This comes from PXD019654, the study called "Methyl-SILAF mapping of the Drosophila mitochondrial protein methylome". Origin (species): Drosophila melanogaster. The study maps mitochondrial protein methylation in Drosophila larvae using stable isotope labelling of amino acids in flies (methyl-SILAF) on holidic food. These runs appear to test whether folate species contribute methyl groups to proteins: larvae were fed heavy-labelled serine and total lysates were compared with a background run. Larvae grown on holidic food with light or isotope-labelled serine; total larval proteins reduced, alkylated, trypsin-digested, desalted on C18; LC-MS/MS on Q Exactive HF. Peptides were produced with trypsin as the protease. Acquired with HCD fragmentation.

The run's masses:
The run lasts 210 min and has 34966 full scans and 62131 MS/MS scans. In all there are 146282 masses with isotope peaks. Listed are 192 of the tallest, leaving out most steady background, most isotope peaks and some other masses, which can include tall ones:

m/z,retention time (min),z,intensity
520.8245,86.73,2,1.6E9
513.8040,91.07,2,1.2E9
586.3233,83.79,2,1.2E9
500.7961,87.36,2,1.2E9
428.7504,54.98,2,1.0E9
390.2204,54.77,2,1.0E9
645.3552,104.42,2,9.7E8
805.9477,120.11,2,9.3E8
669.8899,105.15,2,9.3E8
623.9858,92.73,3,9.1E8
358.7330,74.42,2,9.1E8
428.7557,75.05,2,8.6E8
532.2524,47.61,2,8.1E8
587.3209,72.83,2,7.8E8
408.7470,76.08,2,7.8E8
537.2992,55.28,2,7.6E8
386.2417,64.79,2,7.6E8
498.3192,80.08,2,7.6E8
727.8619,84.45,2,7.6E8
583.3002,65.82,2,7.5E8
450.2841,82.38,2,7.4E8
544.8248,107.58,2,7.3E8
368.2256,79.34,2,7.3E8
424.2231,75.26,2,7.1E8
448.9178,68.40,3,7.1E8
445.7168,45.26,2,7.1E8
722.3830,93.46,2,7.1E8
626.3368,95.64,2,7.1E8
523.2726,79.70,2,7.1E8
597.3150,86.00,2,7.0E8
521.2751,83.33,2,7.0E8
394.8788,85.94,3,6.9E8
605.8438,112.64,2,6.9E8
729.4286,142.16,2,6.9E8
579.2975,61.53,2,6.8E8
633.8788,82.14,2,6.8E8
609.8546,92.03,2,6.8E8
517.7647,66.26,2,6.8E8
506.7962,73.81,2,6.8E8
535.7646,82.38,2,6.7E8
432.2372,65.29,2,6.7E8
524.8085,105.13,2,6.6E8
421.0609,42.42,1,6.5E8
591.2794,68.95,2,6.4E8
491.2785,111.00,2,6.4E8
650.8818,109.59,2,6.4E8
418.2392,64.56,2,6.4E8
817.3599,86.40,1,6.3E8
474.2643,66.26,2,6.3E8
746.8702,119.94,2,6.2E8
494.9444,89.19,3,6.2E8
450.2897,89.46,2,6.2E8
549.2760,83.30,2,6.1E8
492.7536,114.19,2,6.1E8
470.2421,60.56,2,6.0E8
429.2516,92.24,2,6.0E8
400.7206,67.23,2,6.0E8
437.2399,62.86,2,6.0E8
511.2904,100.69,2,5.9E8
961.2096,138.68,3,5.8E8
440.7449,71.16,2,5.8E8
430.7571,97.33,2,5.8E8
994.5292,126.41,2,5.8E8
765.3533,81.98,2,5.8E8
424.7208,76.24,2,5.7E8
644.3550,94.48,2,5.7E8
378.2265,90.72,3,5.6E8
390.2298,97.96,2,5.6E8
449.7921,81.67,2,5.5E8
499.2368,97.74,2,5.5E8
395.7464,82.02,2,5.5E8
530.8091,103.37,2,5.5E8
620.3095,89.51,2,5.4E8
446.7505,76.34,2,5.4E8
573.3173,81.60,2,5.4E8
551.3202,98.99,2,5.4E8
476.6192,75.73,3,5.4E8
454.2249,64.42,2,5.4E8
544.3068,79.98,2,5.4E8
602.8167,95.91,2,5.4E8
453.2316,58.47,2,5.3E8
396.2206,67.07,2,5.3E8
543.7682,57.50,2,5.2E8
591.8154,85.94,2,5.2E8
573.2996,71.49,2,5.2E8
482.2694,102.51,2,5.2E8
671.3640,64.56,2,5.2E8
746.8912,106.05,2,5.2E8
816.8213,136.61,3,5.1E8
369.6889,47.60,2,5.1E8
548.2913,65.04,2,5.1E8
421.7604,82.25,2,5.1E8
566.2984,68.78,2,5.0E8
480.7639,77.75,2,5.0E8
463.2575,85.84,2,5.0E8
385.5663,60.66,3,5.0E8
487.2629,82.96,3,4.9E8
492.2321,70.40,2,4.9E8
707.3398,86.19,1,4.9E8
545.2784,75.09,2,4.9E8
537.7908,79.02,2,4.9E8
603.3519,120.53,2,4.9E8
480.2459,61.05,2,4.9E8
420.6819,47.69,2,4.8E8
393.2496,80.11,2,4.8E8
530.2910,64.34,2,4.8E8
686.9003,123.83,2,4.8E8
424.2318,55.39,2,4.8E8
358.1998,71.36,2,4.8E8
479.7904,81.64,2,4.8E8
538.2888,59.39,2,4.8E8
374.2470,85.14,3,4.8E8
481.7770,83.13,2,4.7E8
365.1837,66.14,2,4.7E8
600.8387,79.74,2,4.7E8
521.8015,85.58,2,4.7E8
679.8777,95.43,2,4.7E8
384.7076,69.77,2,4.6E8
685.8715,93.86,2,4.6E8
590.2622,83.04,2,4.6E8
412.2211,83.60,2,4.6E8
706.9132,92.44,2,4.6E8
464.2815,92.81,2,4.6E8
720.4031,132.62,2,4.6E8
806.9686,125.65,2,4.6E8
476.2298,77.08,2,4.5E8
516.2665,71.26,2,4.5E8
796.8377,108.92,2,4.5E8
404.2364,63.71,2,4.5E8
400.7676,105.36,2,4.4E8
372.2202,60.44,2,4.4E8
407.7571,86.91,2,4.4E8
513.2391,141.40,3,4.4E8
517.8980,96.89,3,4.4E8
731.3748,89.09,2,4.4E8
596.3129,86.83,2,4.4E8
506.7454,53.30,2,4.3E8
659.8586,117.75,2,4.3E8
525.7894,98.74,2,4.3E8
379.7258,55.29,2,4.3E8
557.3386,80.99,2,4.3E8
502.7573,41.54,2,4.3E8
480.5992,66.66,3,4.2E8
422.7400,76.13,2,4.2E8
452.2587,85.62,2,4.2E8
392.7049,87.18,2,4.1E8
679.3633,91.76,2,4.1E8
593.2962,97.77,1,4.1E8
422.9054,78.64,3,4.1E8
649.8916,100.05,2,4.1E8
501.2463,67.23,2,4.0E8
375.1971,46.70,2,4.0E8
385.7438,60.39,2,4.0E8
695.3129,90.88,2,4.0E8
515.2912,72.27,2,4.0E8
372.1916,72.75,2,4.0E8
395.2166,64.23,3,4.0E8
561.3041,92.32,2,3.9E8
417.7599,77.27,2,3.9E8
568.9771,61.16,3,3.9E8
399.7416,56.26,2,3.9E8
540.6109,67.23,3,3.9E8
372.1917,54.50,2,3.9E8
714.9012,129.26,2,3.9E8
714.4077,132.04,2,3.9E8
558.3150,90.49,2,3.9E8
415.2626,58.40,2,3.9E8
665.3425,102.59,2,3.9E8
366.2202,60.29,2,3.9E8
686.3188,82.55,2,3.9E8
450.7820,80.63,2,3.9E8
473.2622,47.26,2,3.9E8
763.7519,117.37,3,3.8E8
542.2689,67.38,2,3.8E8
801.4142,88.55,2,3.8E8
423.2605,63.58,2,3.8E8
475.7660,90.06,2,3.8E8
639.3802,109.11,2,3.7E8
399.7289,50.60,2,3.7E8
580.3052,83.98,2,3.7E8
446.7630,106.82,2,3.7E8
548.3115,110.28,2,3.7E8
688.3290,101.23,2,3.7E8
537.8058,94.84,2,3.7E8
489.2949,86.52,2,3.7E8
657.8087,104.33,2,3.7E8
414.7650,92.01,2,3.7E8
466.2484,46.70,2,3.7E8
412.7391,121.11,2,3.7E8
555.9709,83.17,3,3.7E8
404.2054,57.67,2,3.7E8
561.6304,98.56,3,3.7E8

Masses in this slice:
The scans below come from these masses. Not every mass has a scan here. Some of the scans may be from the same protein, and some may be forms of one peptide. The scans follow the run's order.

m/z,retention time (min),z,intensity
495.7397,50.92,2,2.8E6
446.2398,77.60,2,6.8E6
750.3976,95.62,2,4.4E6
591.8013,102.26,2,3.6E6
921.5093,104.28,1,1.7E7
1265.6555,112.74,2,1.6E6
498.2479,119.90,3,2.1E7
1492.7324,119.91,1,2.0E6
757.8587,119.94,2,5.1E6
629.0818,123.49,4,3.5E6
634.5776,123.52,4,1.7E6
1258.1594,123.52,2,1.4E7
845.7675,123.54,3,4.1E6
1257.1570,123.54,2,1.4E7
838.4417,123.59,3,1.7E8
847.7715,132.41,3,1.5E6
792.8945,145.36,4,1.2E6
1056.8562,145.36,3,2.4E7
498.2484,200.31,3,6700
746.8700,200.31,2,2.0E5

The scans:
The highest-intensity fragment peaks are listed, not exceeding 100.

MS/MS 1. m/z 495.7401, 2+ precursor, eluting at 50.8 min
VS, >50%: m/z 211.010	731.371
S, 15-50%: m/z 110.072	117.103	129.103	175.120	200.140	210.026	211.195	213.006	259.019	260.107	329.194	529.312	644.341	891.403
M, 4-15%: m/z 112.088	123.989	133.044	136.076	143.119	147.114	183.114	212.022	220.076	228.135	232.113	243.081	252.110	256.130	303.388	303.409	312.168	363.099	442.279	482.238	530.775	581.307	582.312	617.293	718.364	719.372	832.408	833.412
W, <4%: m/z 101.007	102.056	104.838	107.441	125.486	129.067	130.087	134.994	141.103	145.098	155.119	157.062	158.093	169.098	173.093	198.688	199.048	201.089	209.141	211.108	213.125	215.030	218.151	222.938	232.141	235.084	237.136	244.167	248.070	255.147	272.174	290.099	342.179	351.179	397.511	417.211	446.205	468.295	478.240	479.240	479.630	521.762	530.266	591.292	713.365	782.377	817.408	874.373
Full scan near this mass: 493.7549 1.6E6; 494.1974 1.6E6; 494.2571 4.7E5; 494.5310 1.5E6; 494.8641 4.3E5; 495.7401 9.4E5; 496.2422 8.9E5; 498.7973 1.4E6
Top candidate: VC(+57.02)SDSIGPR [0.99]
Fragment annotation:
| m/z | ion |
|---|---|
| 112.088 | R-17 immonium |
| 133.044 | C(cam) immonium |
| 158.093 | y1-17 |
| 175.120 | y1 |
| 232.113 | a2 |
| 255.147 | y2-17 |
| 260.107 | b2 |
| 272.174 | y2 |
| 290.099 | internal SDS |
| 312.168 | y3-17 |
| 329.194 | y3 |
| 363.099 | internal C(+57.02)SD |
| 442.279 | y4 |
| 446.205 | y8^2+ |
| 529.312 | y5 |
| 644.341 | y6 |
| 713.365 | y7-18 |
| 731.371 | y7 |
| 874.373 | y8-17 |
| 891.403 | y8 |

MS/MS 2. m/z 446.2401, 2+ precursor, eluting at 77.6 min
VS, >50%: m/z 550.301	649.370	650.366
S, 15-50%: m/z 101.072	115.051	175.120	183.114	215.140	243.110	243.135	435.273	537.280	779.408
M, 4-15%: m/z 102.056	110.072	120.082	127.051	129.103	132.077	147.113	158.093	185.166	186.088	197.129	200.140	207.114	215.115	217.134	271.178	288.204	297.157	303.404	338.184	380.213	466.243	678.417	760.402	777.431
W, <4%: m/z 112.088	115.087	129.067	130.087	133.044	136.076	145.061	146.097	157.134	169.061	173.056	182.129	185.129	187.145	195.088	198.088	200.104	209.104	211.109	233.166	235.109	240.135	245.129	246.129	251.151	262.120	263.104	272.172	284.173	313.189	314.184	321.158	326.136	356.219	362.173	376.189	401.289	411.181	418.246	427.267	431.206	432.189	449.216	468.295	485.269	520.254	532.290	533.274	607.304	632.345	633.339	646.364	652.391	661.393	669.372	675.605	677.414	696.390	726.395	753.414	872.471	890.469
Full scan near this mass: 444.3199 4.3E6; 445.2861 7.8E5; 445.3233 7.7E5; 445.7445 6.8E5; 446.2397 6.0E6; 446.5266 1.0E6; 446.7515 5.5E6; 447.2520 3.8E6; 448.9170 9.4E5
Top candidate: GGQVDFIR [0.99]
Fragment annotation:
| m/z | ion |
|---|---|
| 101.072 | Q immonium |
| 112.088 | R-17 immonium |
| 115.051 | b2 |
| 120.082 | F immonium |
| 158.093 | y1-17 |
| 175.120 | y1 |
| 215.115 | a3 |
| 243.110 | b3 |
| 271.178 | y2-17 |
| 288.204 | y2 |
| 362.173 | internal VDF |
| 376.189 | internal DFI |
| 380.213 | y6-18^2+ |
| 418.246 | y3-17 |
| 435.273 | y3 |
| 532.290 | y4-18 |
| 533.274 | y4-17 |
| 550.301 | y4 |
| 632.345 | y5-17 |
| 649.370 | y5 |
| 760.402 | y6-17 |
| 777.431 | y6 |

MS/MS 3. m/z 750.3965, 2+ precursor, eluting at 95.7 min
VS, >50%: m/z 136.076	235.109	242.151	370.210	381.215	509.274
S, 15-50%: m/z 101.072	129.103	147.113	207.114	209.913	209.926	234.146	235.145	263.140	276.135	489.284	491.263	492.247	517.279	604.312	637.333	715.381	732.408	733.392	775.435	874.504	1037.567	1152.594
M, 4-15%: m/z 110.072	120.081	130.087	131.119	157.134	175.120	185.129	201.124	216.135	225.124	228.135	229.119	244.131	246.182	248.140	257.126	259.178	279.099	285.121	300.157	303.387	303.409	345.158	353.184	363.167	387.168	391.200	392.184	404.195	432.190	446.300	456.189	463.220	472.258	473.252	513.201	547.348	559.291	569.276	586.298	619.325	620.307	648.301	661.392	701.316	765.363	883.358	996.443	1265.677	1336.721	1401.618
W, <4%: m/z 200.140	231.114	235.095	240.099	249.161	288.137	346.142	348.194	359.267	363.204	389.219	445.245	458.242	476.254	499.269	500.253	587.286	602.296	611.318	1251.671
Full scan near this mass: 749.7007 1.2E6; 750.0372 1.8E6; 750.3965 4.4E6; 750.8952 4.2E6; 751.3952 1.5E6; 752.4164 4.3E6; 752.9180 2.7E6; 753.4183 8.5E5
Top candidate: YAIDYVNNTSIVK [0.99]
Fragment annotation:
| m/z | ion |
|---|---|
| 129.103 | y1-18 |
| 130.087 | y1-17 |
| 136.076 | Y immonium |
| 147.113 | y1 |
| 207.114 | a2 |
| 235.109 | b2 |
| 246.182 | y2 |
| 300.157 | internal AID |
| 348.194 | b3 |
| 359.267 | y3 |
| 392.184 | internal IDY |
| 446.300 | y4 |
| 463.220 | b4 |
| 547.348 | y5 |
| 661.392 | y6 |
| 775.435 | y7 |
| 874.504 | y8 |
| 1037.567 | y9 |
| 1152.594 | y10 |
| 1265.677 | y11 |
| 1336.721 | y12 |

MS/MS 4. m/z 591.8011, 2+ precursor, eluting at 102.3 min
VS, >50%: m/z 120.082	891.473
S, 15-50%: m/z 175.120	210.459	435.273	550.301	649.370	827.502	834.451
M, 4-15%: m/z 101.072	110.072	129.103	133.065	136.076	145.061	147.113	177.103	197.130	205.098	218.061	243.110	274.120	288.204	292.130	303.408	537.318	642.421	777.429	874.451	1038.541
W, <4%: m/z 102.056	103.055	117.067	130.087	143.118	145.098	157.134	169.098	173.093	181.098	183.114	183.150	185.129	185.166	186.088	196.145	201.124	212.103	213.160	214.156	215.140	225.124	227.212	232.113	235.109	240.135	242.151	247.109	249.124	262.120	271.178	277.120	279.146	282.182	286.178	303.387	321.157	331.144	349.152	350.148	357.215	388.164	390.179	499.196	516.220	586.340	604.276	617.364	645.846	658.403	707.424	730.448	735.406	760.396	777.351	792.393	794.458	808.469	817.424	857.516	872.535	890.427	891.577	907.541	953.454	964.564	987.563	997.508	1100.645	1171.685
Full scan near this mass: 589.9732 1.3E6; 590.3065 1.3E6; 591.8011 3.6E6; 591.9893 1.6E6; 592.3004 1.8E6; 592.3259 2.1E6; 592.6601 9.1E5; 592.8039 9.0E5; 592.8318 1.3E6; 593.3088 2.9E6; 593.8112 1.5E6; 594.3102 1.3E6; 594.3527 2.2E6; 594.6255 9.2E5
Relative to scan 2, this peptide measures about 291.12 Da heavier. Recurring here: scan 2's y1, y2, y3, y4, y5 and y6.
Top candidate: SGFGGQVDFIR [0.99]
Fragment annotation:
| m/z | ion |
|---|---|
| 101.072 | Q immonium |
| 117.067 | a2 |
| 120.082 | F immonium |
| 145.061 | b2 |
| 175.120 | y1 |
| 177.103 | internal GF-28 |
| 186.088 | internal GQ |
| 205.098 | internal GF |
| 243.110 | internal GGQ |
| 262.120 | internal GFG |
| 271.178 | y2-17 |
| 274.120 | b3-18 |
| 288.204 | y2 |
| 292.130 | b3 |
| 321.157 | a4 |
| 331.144 | b4-18 |
| 349.152 | b4 |
| 388.164 | b5-18 |
| 390.179 | internal FGGQ |
| 435.273 | y3 |
| 516.220 | b6-18 |
| 550.301 | y4 |
| 649.370 | y5 |
| 760.396 | y6-17 |
| 777.429 | y6 |
| 817.424 | y7-17 |
| 834.451 | y7 |
| 874.451 | y8-17 |
| 891.473 | y8 |
| 1038.541 | y9 |

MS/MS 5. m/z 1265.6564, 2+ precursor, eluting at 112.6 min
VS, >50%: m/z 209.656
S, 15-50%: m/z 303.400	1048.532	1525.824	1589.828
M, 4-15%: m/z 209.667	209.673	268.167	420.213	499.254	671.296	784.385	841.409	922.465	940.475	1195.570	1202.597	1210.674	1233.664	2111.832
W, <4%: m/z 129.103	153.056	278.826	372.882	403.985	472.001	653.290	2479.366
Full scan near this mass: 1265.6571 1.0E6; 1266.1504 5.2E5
Top candidate: GAAEGLDGLGVPIIAM(+15.99)PSTTNKGESK picked at isotope +1 [0.90]
Fragment annotation:
| m/z | ion |
|---|---|
| 129.103 | y1-18 |
| 420.213 | y4 |
| 499.254 | b6 |
| 653.290 | b8-18 |
| 671.296 | b8 |
| 784.385 | b9 |
| 841.409 | b10 |
| 922.465 | b11-18 |
| 940.475 | b11 |
| 1048.532 | y10 |
| 1195.570 | y11 |
| 1525.824 | y15-64 |
| 1589.828 | y15 |

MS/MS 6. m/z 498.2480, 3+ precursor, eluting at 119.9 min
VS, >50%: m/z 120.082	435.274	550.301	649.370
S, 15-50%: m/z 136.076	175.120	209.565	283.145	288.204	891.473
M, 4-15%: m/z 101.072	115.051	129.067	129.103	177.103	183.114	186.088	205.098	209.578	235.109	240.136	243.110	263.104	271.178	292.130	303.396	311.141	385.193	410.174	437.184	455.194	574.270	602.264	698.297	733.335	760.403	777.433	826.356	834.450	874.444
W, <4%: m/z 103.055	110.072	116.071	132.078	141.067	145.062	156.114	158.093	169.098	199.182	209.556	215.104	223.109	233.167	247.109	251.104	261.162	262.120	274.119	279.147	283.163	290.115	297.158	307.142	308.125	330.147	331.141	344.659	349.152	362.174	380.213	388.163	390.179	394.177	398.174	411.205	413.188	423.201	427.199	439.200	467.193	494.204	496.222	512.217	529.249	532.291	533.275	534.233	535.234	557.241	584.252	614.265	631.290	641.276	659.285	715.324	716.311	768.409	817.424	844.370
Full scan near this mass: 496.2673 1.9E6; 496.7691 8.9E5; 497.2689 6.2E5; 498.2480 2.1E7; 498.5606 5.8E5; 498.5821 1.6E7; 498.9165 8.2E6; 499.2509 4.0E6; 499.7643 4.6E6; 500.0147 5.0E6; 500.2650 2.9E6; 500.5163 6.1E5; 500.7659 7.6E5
Compared with scan 4, this peptide measures about 310.13 Da heavier. The peaks in common include scan 4's y1, y2, y3, y4, y5, y6, y7 and y8. Moved by the same mass: that scan's b2 to 455.194 (b4 here), b3 to 602.264 (b5 here), b4 to 659.285 (b6 here).
Top candidate: FYSGFGGQVDFIR [0.99]
Fragment annotation:
| m/z | ion |
|---|---|
| 101.072 | Q immonium |
| 115.051 | internal GG |
| 120.082 | F immonium |
| 136.076 | Y immonium |
| 145.062 | internal SG |
| 158.093 | y1-17 |
| 175.120 | y1 |
| 177.103 | internal GF-28 |
| 186.088 | internal GQ |
| 205.098 | internal GF |
| 215.104 | internal VD |
| 223.109 | internal YS-28 |
| 233.167 | internal FI-28 |
| 235.109 | internal DF-28 |
| 243.110 | internal GGQ |
| 251.104 | internal YS |
| 261.162 | internal FI |
| 262.120 | internal GFG |
| 263.104 | internal DF |
| 271.178 | y2-17 |
| 274.119 | internal SGF-18 |
| 283.145 | a2 |
| 288.204 | y2 |
| 290.115 | internal YSG-18 |
| 292.130 | internal SGF |
| 308.125 | internal YSG |
| 311.141 | b2 |
| 349.152 | internal SGFG |
| 362.174 | internal VDF |
| 380.213 | y6-18^2+ |
| 390.179 | internal FGGQ |
| 398.174 | b3 |
| 427.199 | a4 |
| 435.274 | y3 |
| 437.184 | b4-18 |
| 455.194 | b4 |
| 532.291 | y4-18 |
| 533.275 | y4-17 |
| 550.301 | y4 |
| 574.270 | a5 |
| 584.252 | b5-18 |
| 602.264 | b5 |
| 631.290 | a6 |
| 641.276 | b6-18 |
| 649.370 | y5 |
| 659.285 | b6 |
| 698.297 | b7-18 |
| 716.311 | b7 |
| 760.403 | y6-17 |
| 777.433 | y6 |
| 817.424 | y7-17 |
| 826.356 | b8-18 |
| 834.450 | y7 |
| 844.370 | b8 |
| 874.444 | y8-17 |
| 891.473 | y8 |

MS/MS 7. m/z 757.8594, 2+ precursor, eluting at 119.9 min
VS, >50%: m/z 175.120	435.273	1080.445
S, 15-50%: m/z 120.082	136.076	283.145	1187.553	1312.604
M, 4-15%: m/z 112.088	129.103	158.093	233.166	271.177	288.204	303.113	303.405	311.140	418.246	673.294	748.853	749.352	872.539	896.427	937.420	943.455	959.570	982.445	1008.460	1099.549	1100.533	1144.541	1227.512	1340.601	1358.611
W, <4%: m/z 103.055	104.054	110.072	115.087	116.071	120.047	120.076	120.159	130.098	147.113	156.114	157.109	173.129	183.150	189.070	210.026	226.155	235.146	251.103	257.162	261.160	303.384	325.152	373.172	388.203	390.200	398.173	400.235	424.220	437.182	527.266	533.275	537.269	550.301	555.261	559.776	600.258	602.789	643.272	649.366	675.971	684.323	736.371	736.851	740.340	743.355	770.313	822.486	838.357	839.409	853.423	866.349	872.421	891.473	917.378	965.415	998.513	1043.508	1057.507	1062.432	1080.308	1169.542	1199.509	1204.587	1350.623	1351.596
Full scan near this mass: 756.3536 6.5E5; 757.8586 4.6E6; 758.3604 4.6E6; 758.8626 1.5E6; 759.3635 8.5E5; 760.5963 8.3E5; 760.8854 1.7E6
Top candidate: unknown

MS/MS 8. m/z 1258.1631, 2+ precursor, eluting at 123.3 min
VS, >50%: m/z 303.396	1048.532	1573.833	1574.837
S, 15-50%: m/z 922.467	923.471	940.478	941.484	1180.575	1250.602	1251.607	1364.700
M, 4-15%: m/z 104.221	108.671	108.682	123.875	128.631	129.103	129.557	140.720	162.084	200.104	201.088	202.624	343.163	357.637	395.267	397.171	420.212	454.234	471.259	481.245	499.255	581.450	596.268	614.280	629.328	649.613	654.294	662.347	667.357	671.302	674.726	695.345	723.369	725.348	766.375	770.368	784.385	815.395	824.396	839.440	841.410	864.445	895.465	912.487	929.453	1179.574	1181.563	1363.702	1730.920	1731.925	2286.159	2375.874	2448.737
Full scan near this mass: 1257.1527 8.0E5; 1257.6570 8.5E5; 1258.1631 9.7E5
Top candidate: GAAEGLDGLGVPIIAMPSTTNKGESK picked at isotope +2 [0.99]
Fragment annotation:
| m/z | ion |
|---|---|
| 129.103 | y1-18 |
| 200.104 | b3 |
| 343.163 | internal GLDG |
| 395.267 | internal PIIA |
| 420.212 | y4 |
| 471.259 | a6 |
| 481.245 | b6-18 |
| 499.255 | b6 |
| 596.268 | b7-18 |
| 614.280 | b7 |
| 629.328 | internal PSTTNK |
| 662.347 | y6 |
| 671.302 | b8 |
| 766.375 | b9-18 |
| 784.385 | b9 |
| 841.410 | b10 |
| 864.445 | y8 |
| 912.487 | a11 |
| 922.467 | b11-18 |
| 923.471 | b11-18 13C |
| 940.478 | b11 |
| 941.484 | b11 13C |
| 1048.532 | y10 |
| 1179.574 | y11 |
| 1180.575 | y11 13C |
| 1250.602 | y12 |
| 1251.607 | y12 13C |
| 1363.702 | y13 |
| 1364.700 | y13 13C |
| 1573.833 | y15 |
| 1574.837 | y15 13C |

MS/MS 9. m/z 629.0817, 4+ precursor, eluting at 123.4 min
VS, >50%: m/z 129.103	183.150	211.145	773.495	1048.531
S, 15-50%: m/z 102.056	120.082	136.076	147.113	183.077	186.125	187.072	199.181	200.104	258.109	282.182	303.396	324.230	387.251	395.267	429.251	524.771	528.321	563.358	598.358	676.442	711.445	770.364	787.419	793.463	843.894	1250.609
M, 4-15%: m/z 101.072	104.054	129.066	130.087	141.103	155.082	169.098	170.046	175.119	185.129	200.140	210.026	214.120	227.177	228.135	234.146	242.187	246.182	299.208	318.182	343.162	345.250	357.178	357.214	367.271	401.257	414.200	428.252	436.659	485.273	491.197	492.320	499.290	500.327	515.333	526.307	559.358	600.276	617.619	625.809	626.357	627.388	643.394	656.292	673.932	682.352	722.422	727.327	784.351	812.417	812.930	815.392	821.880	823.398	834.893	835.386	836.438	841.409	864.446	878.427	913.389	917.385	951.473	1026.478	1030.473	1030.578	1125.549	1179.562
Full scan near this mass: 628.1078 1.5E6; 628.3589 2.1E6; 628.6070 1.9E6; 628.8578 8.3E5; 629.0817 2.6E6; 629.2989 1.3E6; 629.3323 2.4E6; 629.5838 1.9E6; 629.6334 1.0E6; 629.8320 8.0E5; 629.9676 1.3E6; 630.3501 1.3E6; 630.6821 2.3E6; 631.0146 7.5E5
Top candidate: GAAEGLDGLGVPIIAMPSTTNKGESK [0.90]
Fragment annotation:
| m/z | ion |
|---|---|
| 101.072 | a2 |
| 102.056 | E immonium |
| 104.054 | M immonium |
| 129.066 | b2 |
| 129.103 | y1-18 |
| 130.087 | y1-17 |
| 147.113 | y1 |
| 200.104 | b3 |
| 234.146 | y2 |
| 524.771 | y10^2+ |
| 625.809 | y12^2+ |
| 682.352 | y13^2+ |
| 787.419 | y15^2+ |
| 823.398 | b10-18 |
| 841.409 | b10 |
| 864.446 | y8 |
| 951.473 | y9 |
| 1048.531 | y10 |
| 1179.562 | y11 |
| 1250.609 | y12 |

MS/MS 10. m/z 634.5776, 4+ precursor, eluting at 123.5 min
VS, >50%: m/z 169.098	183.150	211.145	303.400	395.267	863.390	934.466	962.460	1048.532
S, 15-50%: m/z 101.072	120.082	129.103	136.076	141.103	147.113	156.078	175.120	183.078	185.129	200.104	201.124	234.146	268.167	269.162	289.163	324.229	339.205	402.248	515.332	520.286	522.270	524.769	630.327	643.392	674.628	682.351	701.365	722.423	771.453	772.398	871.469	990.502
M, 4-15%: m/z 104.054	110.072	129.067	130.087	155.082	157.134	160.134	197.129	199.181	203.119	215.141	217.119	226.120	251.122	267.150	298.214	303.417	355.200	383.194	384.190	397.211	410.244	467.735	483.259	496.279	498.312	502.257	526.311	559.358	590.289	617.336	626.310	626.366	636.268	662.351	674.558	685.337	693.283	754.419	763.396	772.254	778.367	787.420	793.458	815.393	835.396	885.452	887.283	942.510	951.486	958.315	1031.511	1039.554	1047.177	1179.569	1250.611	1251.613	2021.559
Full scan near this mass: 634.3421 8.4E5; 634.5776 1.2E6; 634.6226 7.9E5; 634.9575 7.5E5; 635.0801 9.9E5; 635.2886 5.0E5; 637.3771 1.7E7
Against scan 9, this peptide measures about 21.98 Da heavier. Recurring here: scan 9's y2, y9, y10, y10^2+, y11, y12, y13^2+ and y15^2+. Moved by the same mass: that scan's b10 to 863.390.
Top candidate: GAAEGLDGLGVPIIAMPSTTNKGESK with a sodium ion in place of a proton (+21.982 Da) (unlocalised) [0.90]
Fragment annotation:
| m/z | ion |
|---|---|
| 101.072 | a2 |
| 104.054 | M immonium |
| 129.067 | b2 |
| 129.103 | y1-18 |
| 130.087 | y1-17 |
| 147.113 | y1 |
| 200.104 | b3 |
| 217.119 | y2-17 |
| 234.146 | y2 |
| 298.214 | internal IIA |
| 324.229 | internal PII |
| 395.267 | internal PIIA |
| 467.735 | y9-17^2+ |
| 524.769 | y10^2+ |
| 526.311 | internal PIIAM |
| 590.289 | y11^2+ |
| 636.268 | b7 |
| 662.351 | y6 |
| 682.351 | y13^2+ |
| 693.283 | b8 |
| 763.396 | y7 |
| 787.420 | y15^2+ |
| 835.396 | a10 |
| 863.390 | b10 |
| 934.466 | a11 |
| 951.486 | y9 |
| 962.460 | b11 |
| 1031.511 | y10-17 |
| 1048.532 | y10 |
| 1179.569 | y11 |
| 1250.611 | y12 |
| 1251.613 | y12 13C |

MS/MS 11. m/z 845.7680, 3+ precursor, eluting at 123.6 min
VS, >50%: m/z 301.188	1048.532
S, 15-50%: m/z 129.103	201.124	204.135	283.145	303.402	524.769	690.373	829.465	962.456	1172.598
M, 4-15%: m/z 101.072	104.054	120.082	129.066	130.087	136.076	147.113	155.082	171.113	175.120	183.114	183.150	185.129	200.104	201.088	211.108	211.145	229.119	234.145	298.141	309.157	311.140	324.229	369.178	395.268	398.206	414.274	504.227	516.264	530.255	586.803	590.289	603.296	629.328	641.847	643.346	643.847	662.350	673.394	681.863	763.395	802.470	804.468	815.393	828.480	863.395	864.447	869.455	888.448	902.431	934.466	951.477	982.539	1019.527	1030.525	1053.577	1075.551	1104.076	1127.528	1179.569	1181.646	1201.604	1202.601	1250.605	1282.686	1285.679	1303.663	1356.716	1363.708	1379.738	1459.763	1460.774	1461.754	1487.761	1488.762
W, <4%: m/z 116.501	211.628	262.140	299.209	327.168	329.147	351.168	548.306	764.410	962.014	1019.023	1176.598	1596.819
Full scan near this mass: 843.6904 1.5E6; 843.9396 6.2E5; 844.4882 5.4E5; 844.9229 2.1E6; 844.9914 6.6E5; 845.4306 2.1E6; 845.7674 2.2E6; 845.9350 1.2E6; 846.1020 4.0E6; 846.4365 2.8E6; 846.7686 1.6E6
Same neutral mass as scan 10, in a different charge state and at about the same time. A modification may sit on another residue here, which would move the fragments between the two sites. Recurring here: scan 10's y6, y7, y9, y10, y10^2+, y11, y11^2+ and y12.
Top candidate: GAAEGLDGLGVPIIAMPSTTNKGESK, carrying a sodium ion in place of a proton (+21.982 Da) at an undetermined site [0.90]
Fragment annotation:
| m/z | ion |
|---|---|
| 101.072 | a2 |
| 104.054 | M immonium |
| 129.066 | b2 |
| 129.103 | y1-18 |
| 130.087 | y1-17 |
| 147.113 | y1 |
| 200.104 | b3 |
| 234.145 | y2 |
| 311.140 | b4-18 |
| 324.229 | internal PII |
| 329.147 | b4 |
| 395.268 | internal PIIA |
| 524.769 | y10^2+ |
| 548.306 | y5 |
| 590.289 | y11^2+ |
| 629.328 | internal PSTTNK |
| 662.350 | y6 |
| 763.395 | y7 |
| 863.395 | b10 |
| 864.447 | y8 |
| 934.466 | a11 |
| 951.477 | y9 |
| 962.456 | b11 |
| 1019.023 | y20^2+ |
| 1019.527 | y20^2+ 13C |
| 1030.525 | y10-18 |
| 1048.532 | y10 |
| 1104.076 | y22^2+ |
| 1172.598 | b13 |
| 1179.569 | y11 |
| 1250.605 | y12 |
| 1285.679 | b14 |
| 1356.716 | b15 |
| 1459.763 | y14-17 |
| 1460.774 | y14-17 13C |
| 1487.761 | b16 |
| 1488.762 | b16 13C |

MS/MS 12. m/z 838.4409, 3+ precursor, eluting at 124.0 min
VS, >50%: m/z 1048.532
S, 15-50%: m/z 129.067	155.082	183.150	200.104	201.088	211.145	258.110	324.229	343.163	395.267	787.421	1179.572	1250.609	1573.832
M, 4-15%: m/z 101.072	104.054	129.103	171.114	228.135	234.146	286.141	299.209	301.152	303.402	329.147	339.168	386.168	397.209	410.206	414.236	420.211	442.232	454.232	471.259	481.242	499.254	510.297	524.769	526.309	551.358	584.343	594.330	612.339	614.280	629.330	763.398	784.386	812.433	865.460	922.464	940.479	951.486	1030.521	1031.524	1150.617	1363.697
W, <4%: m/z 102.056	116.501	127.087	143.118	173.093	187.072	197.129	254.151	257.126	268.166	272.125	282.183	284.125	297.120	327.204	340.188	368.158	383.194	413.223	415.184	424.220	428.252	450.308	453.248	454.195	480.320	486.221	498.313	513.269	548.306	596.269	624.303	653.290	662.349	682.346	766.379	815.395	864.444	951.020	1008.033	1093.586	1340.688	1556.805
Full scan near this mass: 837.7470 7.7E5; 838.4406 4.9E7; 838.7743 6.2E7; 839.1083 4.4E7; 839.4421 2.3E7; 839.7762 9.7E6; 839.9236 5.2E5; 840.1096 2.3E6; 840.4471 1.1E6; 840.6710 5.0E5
The same neutral mass as scan 9, in a different charge state. Recurring here: scan 9's y8, y9, y10, y10^2+, y11, y12, y13^2+ and y15^2+.
Top candidate: GAAEGLDGLGVPIIAMPSTTNKGESK [0.99]
Fragment annotation:
| m/z | ion |
|---|---|
| 101.072 | a2 |
| 102.056 | E immonium |
| 104.054 | M immonium |
| 129.067 | b2 |
| 129.103 | y1-18 |
| 143.118 | internal GL-28 |
| 171.114 | internal GL |
| 173.093 | y3-18^2+ |
| 183.150 | internal PI-28 |
| 187.072 | internal EG |
| 197.129 | internal VP |
| 200.104 | b3 |
| 201.088 | internal AE |
| 211.145 | internal PI |
| 228.135 | internal GLG |
| 234.146 | y2 |
| 254.151 | internal GVP |
| 258.110 | internal AEG |
| 272.125 | internal AAE |
| 286.141 | internal GLD |
| 301.152 | a4 |
| 324.229 | internal PII |
| 327.204 | internal GLGV |
| 329.147 | b4 |
| 343.163 | internal GLDG |
| 368.158 | b5-18 |
| 386.168 | b5 |
| 395.267 | internal PIIA |
| 413.223 | internal IAMP |
| 415.184 | internal EGLD |
| 420.211 | y4 |
| 471.259 | a6 |
| 481.242 | b6-18 |
| 499.254 | b6 |
| 524.769 | y10^2+ |
| 526.309 | internal PIIAM |
| 548.306 | y5 |
| 596.269 | b7-18 |
| 614.280 | b7 |
| 629.330 | internal PSTTNK |
| 653.290 | b8-18 |
| 662.349 | y6 |
| 682.346 | y13^2+ |
| 763.398 | y7 |
| 766.379 | b9-18 |
| 784.386 | b9 |
| 787.421 | y15^2+ |
| 864.444 | y8 |
| 865.460 | y17^2+ |
| 922.464 | b11-18 |
| 940.479 | b11 |
| 951.486 | y9 |
| 1008.033 | y20^2+ |
| 1030.521 | y10-18 |
| 1048.532 | y10 |
| 1150.617 | b13 |
| 1179.572 | y11 |
| 1250.609 | y12 |
| 1363.697 | y13 |
| 1556.805 | y15-17 |
| 1573.832 | y15 |

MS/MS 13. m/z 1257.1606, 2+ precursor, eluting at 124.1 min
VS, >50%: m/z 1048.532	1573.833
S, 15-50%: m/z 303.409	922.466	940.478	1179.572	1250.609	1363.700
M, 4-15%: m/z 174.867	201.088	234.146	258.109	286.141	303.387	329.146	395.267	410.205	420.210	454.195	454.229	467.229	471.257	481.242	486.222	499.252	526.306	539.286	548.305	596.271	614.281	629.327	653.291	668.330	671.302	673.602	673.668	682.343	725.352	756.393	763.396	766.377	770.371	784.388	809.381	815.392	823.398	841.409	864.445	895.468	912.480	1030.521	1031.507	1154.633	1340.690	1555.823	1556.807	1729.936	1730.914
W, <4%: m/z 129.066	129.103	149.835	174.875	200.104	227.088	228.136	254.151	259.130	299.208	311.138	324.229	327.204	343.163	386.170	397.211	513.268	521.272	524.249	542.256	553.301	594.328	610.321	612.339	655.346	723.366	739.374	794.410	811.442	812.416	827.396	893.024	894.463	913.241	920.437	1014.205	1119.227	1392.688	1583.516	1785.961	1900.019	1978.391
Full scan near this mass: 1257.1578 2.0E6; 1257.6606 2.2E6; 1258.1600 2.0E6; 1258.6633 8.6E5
The same neutral mass as scan 12, in a different charge state and at about the same time. Shared peaks include that scan's y5, y7, y8, y10, y11, y12, y13 and y15.
Top candidate: GAAEGLDGLGVPIIAMPSTTNKGESK [0.99]
Fragment annotation:
| m/z | ion |
|---|---|
| 129.066 | b2 |
| 129.103 | y1-18 |
| 200.104 | b3 |
| 201.088 | internal AE |
| 228.136 | internal GLG |
| 234.146 | y2 |
| 254.151 | internal GVP |
| 258.109 | internal AEG |
| 286.141 | internal GLD |
| 311.138 | b4-18 |
| 324.229 | internal PII |
| 327.204 | internal GLGV |
| 329.146 | b4 |
| 343.163 | internal GLDG |
| 386.170 | b5 |
| 395.267 | internal PIIA |
| 420.210 | y4 |
| 471.257 | a6 |
| 481.242 | b6-18 |
| 499.252 | b6 |
| 526.306 | internal PIIAM |
| 548.305 | y5 |
| 596.271 | b7-18 |
| 614.281 | b7 |
| 629.327 | internal PSTTNK |
| 653.291 | b8-18 |
| 671.302 | b8 |
| 756.393 | a9 |
| 763.396 | y7 |
| 766.377 | b9-18 |
| 784.388 | b9 |
| 823.398 | b10-18 |
| 841.409 | b10 |
| 864.445 | y8 |
| 912.480 | a11 |
| 922.466 | b11-18 |
| 940.478 | b11 |
| 1030.521 | y10-18 |
| 1031.507 | y10-17 |
| 1048.532 | y10 |
| 1179.572 | y11 |
| 1250.609 | y12 |
| 1363.700 | y13 |
| 1555.823 | y15-18 |
| 1556.807 | y15-17 |
| 1573.833 | y15 |
| 1729.936 | y17 |
| 1900.019 | y19 |

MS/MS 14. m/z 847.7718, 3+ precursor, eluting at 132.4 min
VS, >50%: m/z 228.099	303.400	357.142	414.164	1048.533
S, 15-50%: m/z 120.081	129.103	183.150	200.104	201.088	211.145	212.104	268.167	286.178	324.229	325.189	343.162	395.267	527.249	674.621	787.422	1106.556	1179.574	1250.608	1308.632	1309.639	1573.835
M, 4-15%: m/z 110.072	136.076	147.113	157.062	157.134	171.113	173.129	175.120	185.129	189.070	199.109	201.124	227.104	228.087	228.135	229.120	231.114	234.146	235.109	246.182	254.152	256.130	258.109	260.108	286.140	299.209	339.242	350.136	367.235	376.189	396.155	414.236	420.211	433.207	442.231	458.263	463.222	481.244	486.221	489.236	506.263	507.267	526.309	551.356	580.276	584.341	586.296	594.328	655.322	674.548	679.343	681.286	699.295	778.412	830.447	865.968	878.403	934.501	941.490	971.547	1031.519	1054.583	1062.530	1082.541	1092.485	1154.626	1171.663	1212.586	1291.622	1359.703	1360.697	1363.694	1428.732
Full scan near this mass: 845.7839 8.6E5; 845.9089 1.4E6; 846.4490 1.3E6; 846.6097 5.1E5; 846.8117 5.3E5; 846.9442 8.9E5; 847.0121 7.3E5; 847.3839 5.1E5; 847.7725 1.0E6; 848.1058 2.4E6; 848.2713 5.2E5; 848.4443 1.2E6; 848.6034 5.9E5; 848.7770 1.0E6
Relative to scan 13, this peptide measures about 27.99 Da heavier. The peaks in common include that scan's y2, y4, y10, y11, y12, y13 and y15. Moved by the same mass: scan 13's b4 to 357.142, b5 to 414.164, b6 to 527.249, b8 to 699.295.
Top candidate: (+27.99)-GAAEGLDGLGVPIIAMPSTTNKGESK [0.90]
Fragment annotation:
| m/z | ion |
|---|---|
| 129.103 | y1-18 |
| 147.113 | y1 |
| 157.062 | b2 |
| 200.104 | a3 |
| 228.099 | b3 |
| 228.135 | internal GLG |
| 234.146 | y2 |
| 254.152 | internal GVP |
| 258.109 | internal AEG |
| 286.140 | internal GLD |
| 324.229 | internal PII |
| 343.162 | internal GLDG |
| 357.142 | b4 |
| 367.235 | internal LGVP |
| 395.267 | internal PIIA |
| 396.155 | b5-18 |
| 414.164 | b5 |
| 420.211 | y4 |
| 526.309 | internal PIIAM |
| 527.249 | b6 |
| 681.286 | b8-18 |
| 699.295 | b8 |
| 778.412 | y15-18^2+ |
| 787.422 | y15^2+ |
| 1048.533 | y10 |
| 1179.574 | y11 |
| 1250.608 | y12 |
| 1363.694 | y13 |
| 1573.835 | y15 |

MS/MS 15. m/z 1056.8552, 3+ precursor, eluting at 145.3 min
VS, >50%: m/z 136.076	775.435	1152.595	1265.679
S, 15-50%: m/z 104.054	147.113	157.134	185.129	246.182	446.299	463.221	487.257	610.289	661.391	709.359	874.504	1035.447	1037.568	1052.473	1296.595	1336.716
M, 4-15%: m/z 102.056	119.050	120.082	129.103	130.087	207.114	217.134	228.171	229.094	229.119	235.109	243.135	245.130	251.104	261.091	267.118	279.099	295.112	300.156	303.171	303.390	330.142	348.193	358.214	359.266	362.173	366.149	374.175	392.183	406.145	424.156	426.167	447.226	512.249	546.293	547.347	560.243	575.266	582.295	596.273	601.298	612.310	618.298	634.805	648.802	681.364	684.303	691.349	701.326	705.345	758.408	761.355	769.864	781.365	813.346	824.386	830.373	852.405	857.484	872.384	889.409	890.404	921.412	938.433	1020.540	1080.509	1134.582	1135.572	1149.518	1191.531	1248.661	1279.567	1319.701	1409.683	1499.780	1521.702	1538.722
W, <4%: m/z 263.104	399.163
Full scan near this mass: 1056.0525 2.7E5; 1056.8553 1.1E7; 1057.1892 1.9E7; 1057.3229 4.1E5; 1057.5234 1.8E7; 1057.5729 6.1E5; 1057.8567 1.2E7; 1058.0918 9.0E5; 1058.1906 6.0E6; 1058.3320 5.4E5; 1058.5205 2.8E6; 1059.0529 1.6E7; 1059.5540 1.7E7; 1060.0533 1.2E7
Relative to scan 3, this peptide measures about 1668.77 Da heavier. Shared peaks include scan 3's y5, y6, y7, y8, y9, y10, y11 and y12.
Top candidate: ALYDFVDNNPFIEMYAIDYVNNTSIVK [0.99]
Fragment annotation:
| m/z | ion |
|---|---|
| 102.056 | E immonium |
| 104.054 | M immonium |
| 120.082 | F immonium |
| 129.103 | y1-18 |
| 130.087 | y1-17 |
| 136.076 | Y immonium |
| 147.113 | y1 |
| 157.134 | a2 |
| 185.129 | b2 |
| 207.114 | internal YA-28 |
| 217.134 | internal PF-28 |
| 228.171 | y2-18 |
| 229.094 | internal NN |
| 229.119 | internal ID |
| 235.109 | internal YA |
| 243.135 | internal IE |
| 245.130 | internal PF |
| 246.182 | y2 |
| 251.104 | internal YD-28 |
| 261.091 | internal EM |
| 263.104 | internal DF |
| 267.118 | internal MY-28 |
| 279.099 | internal YD |
| 295.112 | internal MY |
| 300.156 | internal AID |
| 330.142 | internal NNT |
| 348.193 | b3 |
| 358.214 | internal PFI |
| 359.266 | y3 |
| 362.173 | internal DFV |
| 366.149 | internal MYA |
| 374.175 | internal IEM |
| 392.183 | internal LYD |
| 406.145 | internal EMY-18 |
| 424.156 | internal EMY |
| 426.167 | internal YDF |
| 446.299 | y4 |
| 463.221 | b4 |
| 487.257 | internal PFIE |
| 547.347 | y5 |
| 582.295 | a5 |
| 610.289 | b5 |
| 618.298 | internal PFIEM |
| 661.391 | y6 |
| 681.364 | a6 |
| 691.349 | b6-18 |
| 709.359 | b6 |
| 758.408 | y7-17 |
| 775.435 | y7 |
| 781.365 | internal PFIEMY |
| 824.386 | b7 |
| 857.484 | y8-17 |
| 874.504 | y8 |
| 938.433 | b8 |
| 1020.540 | y9-17 |
| 1035.447 | b9-17 |
| 1037.568 | y9 |
| 1052.473 | b9 |
| 1134.582 | y10-18 |
| 1135.572 | y10-17 |
| 1149.518 | b10 |
| 1152.595 | y10 |
| 1248.661 | y11-17 |
| 1265.679 | y11 |
| 1279.567 | b11-17 |
| 1296.595 | b11 |
| 1319.701 | y12-17 |
| 1336.716 | y12 |
| 1409.683 | b12 |
| 1499.780 | y13 |
| 1521.702 | b13-17 |
| 1538.722 | b13 |

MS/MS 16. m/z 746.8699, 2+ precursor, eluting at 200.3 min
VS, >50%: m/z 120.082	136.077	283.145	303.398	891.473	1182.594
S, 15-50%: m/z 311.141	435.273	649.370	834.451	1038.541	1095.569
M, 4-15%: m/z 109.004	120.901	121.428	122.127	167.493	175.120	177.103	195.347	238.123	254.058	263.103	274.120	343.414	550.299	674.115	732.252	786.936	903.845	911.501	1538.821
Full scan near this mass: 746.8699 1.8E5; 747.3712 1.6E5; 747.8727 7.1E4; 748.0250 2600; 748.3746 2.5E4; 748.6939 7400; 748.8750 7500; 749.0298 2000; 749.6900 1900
The same neutral mass as scan 6, at another charge, but 80 min later. Recurring here: scan 6's b2, y1, y3, y4, y5, y7 and y8.
Top candidate: FYSGFGGQVDFIR [0.99]
Fragment annotation:
| m/z | ion |
|---|---|
| 120.082 | F immonium |
| 136.077 | Y immonium |
| 175.120 | y1 |
| 263.103 | internal DF |
| 283.145 | a2 |
| 311.141 | b2 |
| 435.273 | y3 |
| 550.299 | y4 |
| 649.370 | y5 |
| 834.451 | y7 |
| 891.473 | y8 |
| 1038.541 | y9 |
| 1095.569 | y10 |
| 1182.594 | y11 |

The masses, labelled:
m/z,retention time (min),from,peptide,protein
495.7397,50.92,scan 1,VC(+57.02)SDSIGPR,GM14349p (Q9VAC1)
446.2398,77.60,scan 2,GGQVDFIR,GM14349p (Q9VAC1)
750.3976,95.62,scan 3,YAIDYVNNTSIVK,GM14349p (Q9VAC1)
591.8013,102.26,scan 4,SGFGGQVDFIR,GM14349p (Q9VAC1)
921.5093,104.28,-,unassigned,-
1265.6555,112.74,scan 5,GAAEGLDGLGVPIIAM(+15.99)PSTTNKGESK picked at isotope +1,GM14349p (Q9VAC1)
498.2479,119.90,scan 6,FYSGFGGQVDFIR,GM14349p (Q9VAC1)
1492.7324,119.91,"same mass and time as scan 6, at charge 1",FYSGFGGQVDFIR,GM14349p (Q9VAC1)
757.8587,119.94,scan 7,unassigned,-
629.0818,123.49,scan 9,GAAEGLDGLGVPIIAMPSTTNKGESK,GM14349p (Q9VAC1)
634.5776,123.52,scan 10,"GAAEGLDGLGVPIIAMPSTTNKGESK and a sodium ion in place of a proton (+21.982 Da), position not fixed by the fragments",GM14349p (Q9VAC1)
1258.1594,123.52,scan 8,GAAEGLDGLGVPIIAMPSTTNKGESK picked at isotope +2,GM14349p (Q9VAC1)
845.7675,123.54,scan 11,"GAAEGLDGLGVPIIAMPSTTNKGESK and a sodium ion in place of a proton (+21.982 Da), position not fixed by the fragments",GM14349p (Q9VAC1)
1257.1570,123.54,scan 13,GAAEGLDGLGVPIIAMPSTTNKGESK,GM14349p (Q9VAC1)
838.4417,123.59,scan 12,GAAEGLDGLGVPIIAMPSTTNKGESK,GM14349p (Q9VAC1)
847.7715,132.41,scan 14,(+27.99)-GAAEGLDGLGVPIIAMPSTTNKGESK,GM14349p (Q9VAC1)
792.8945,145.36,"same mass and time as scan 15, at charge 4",ALYDFVDNNPFIEMYAIDYVNNTSIVK,GM14349p (Q9VAC1)
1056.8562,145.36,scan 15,ALYDFVDNNPFIEMYAIDYVNNTSIVK,GM14349p (Q9VAC1)
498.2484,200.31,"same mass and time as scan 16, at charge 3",FYSGFGGQVDFIR,GM14349p (Q9VAC1)
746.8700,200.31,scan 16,FYSGFGGQVDFIR,GM14349p (Q9VAC1)

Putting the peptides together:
- Scans 1, 2, 3, 4, 5, 6, 8, 9, 10, 11, 12, 13, 14, 15 and 16: 7 peptides of GM14349p (anon-WO0153538.36, Q9VAC1). These scans cover residues 315-341 and 361-408 of its 477 residues.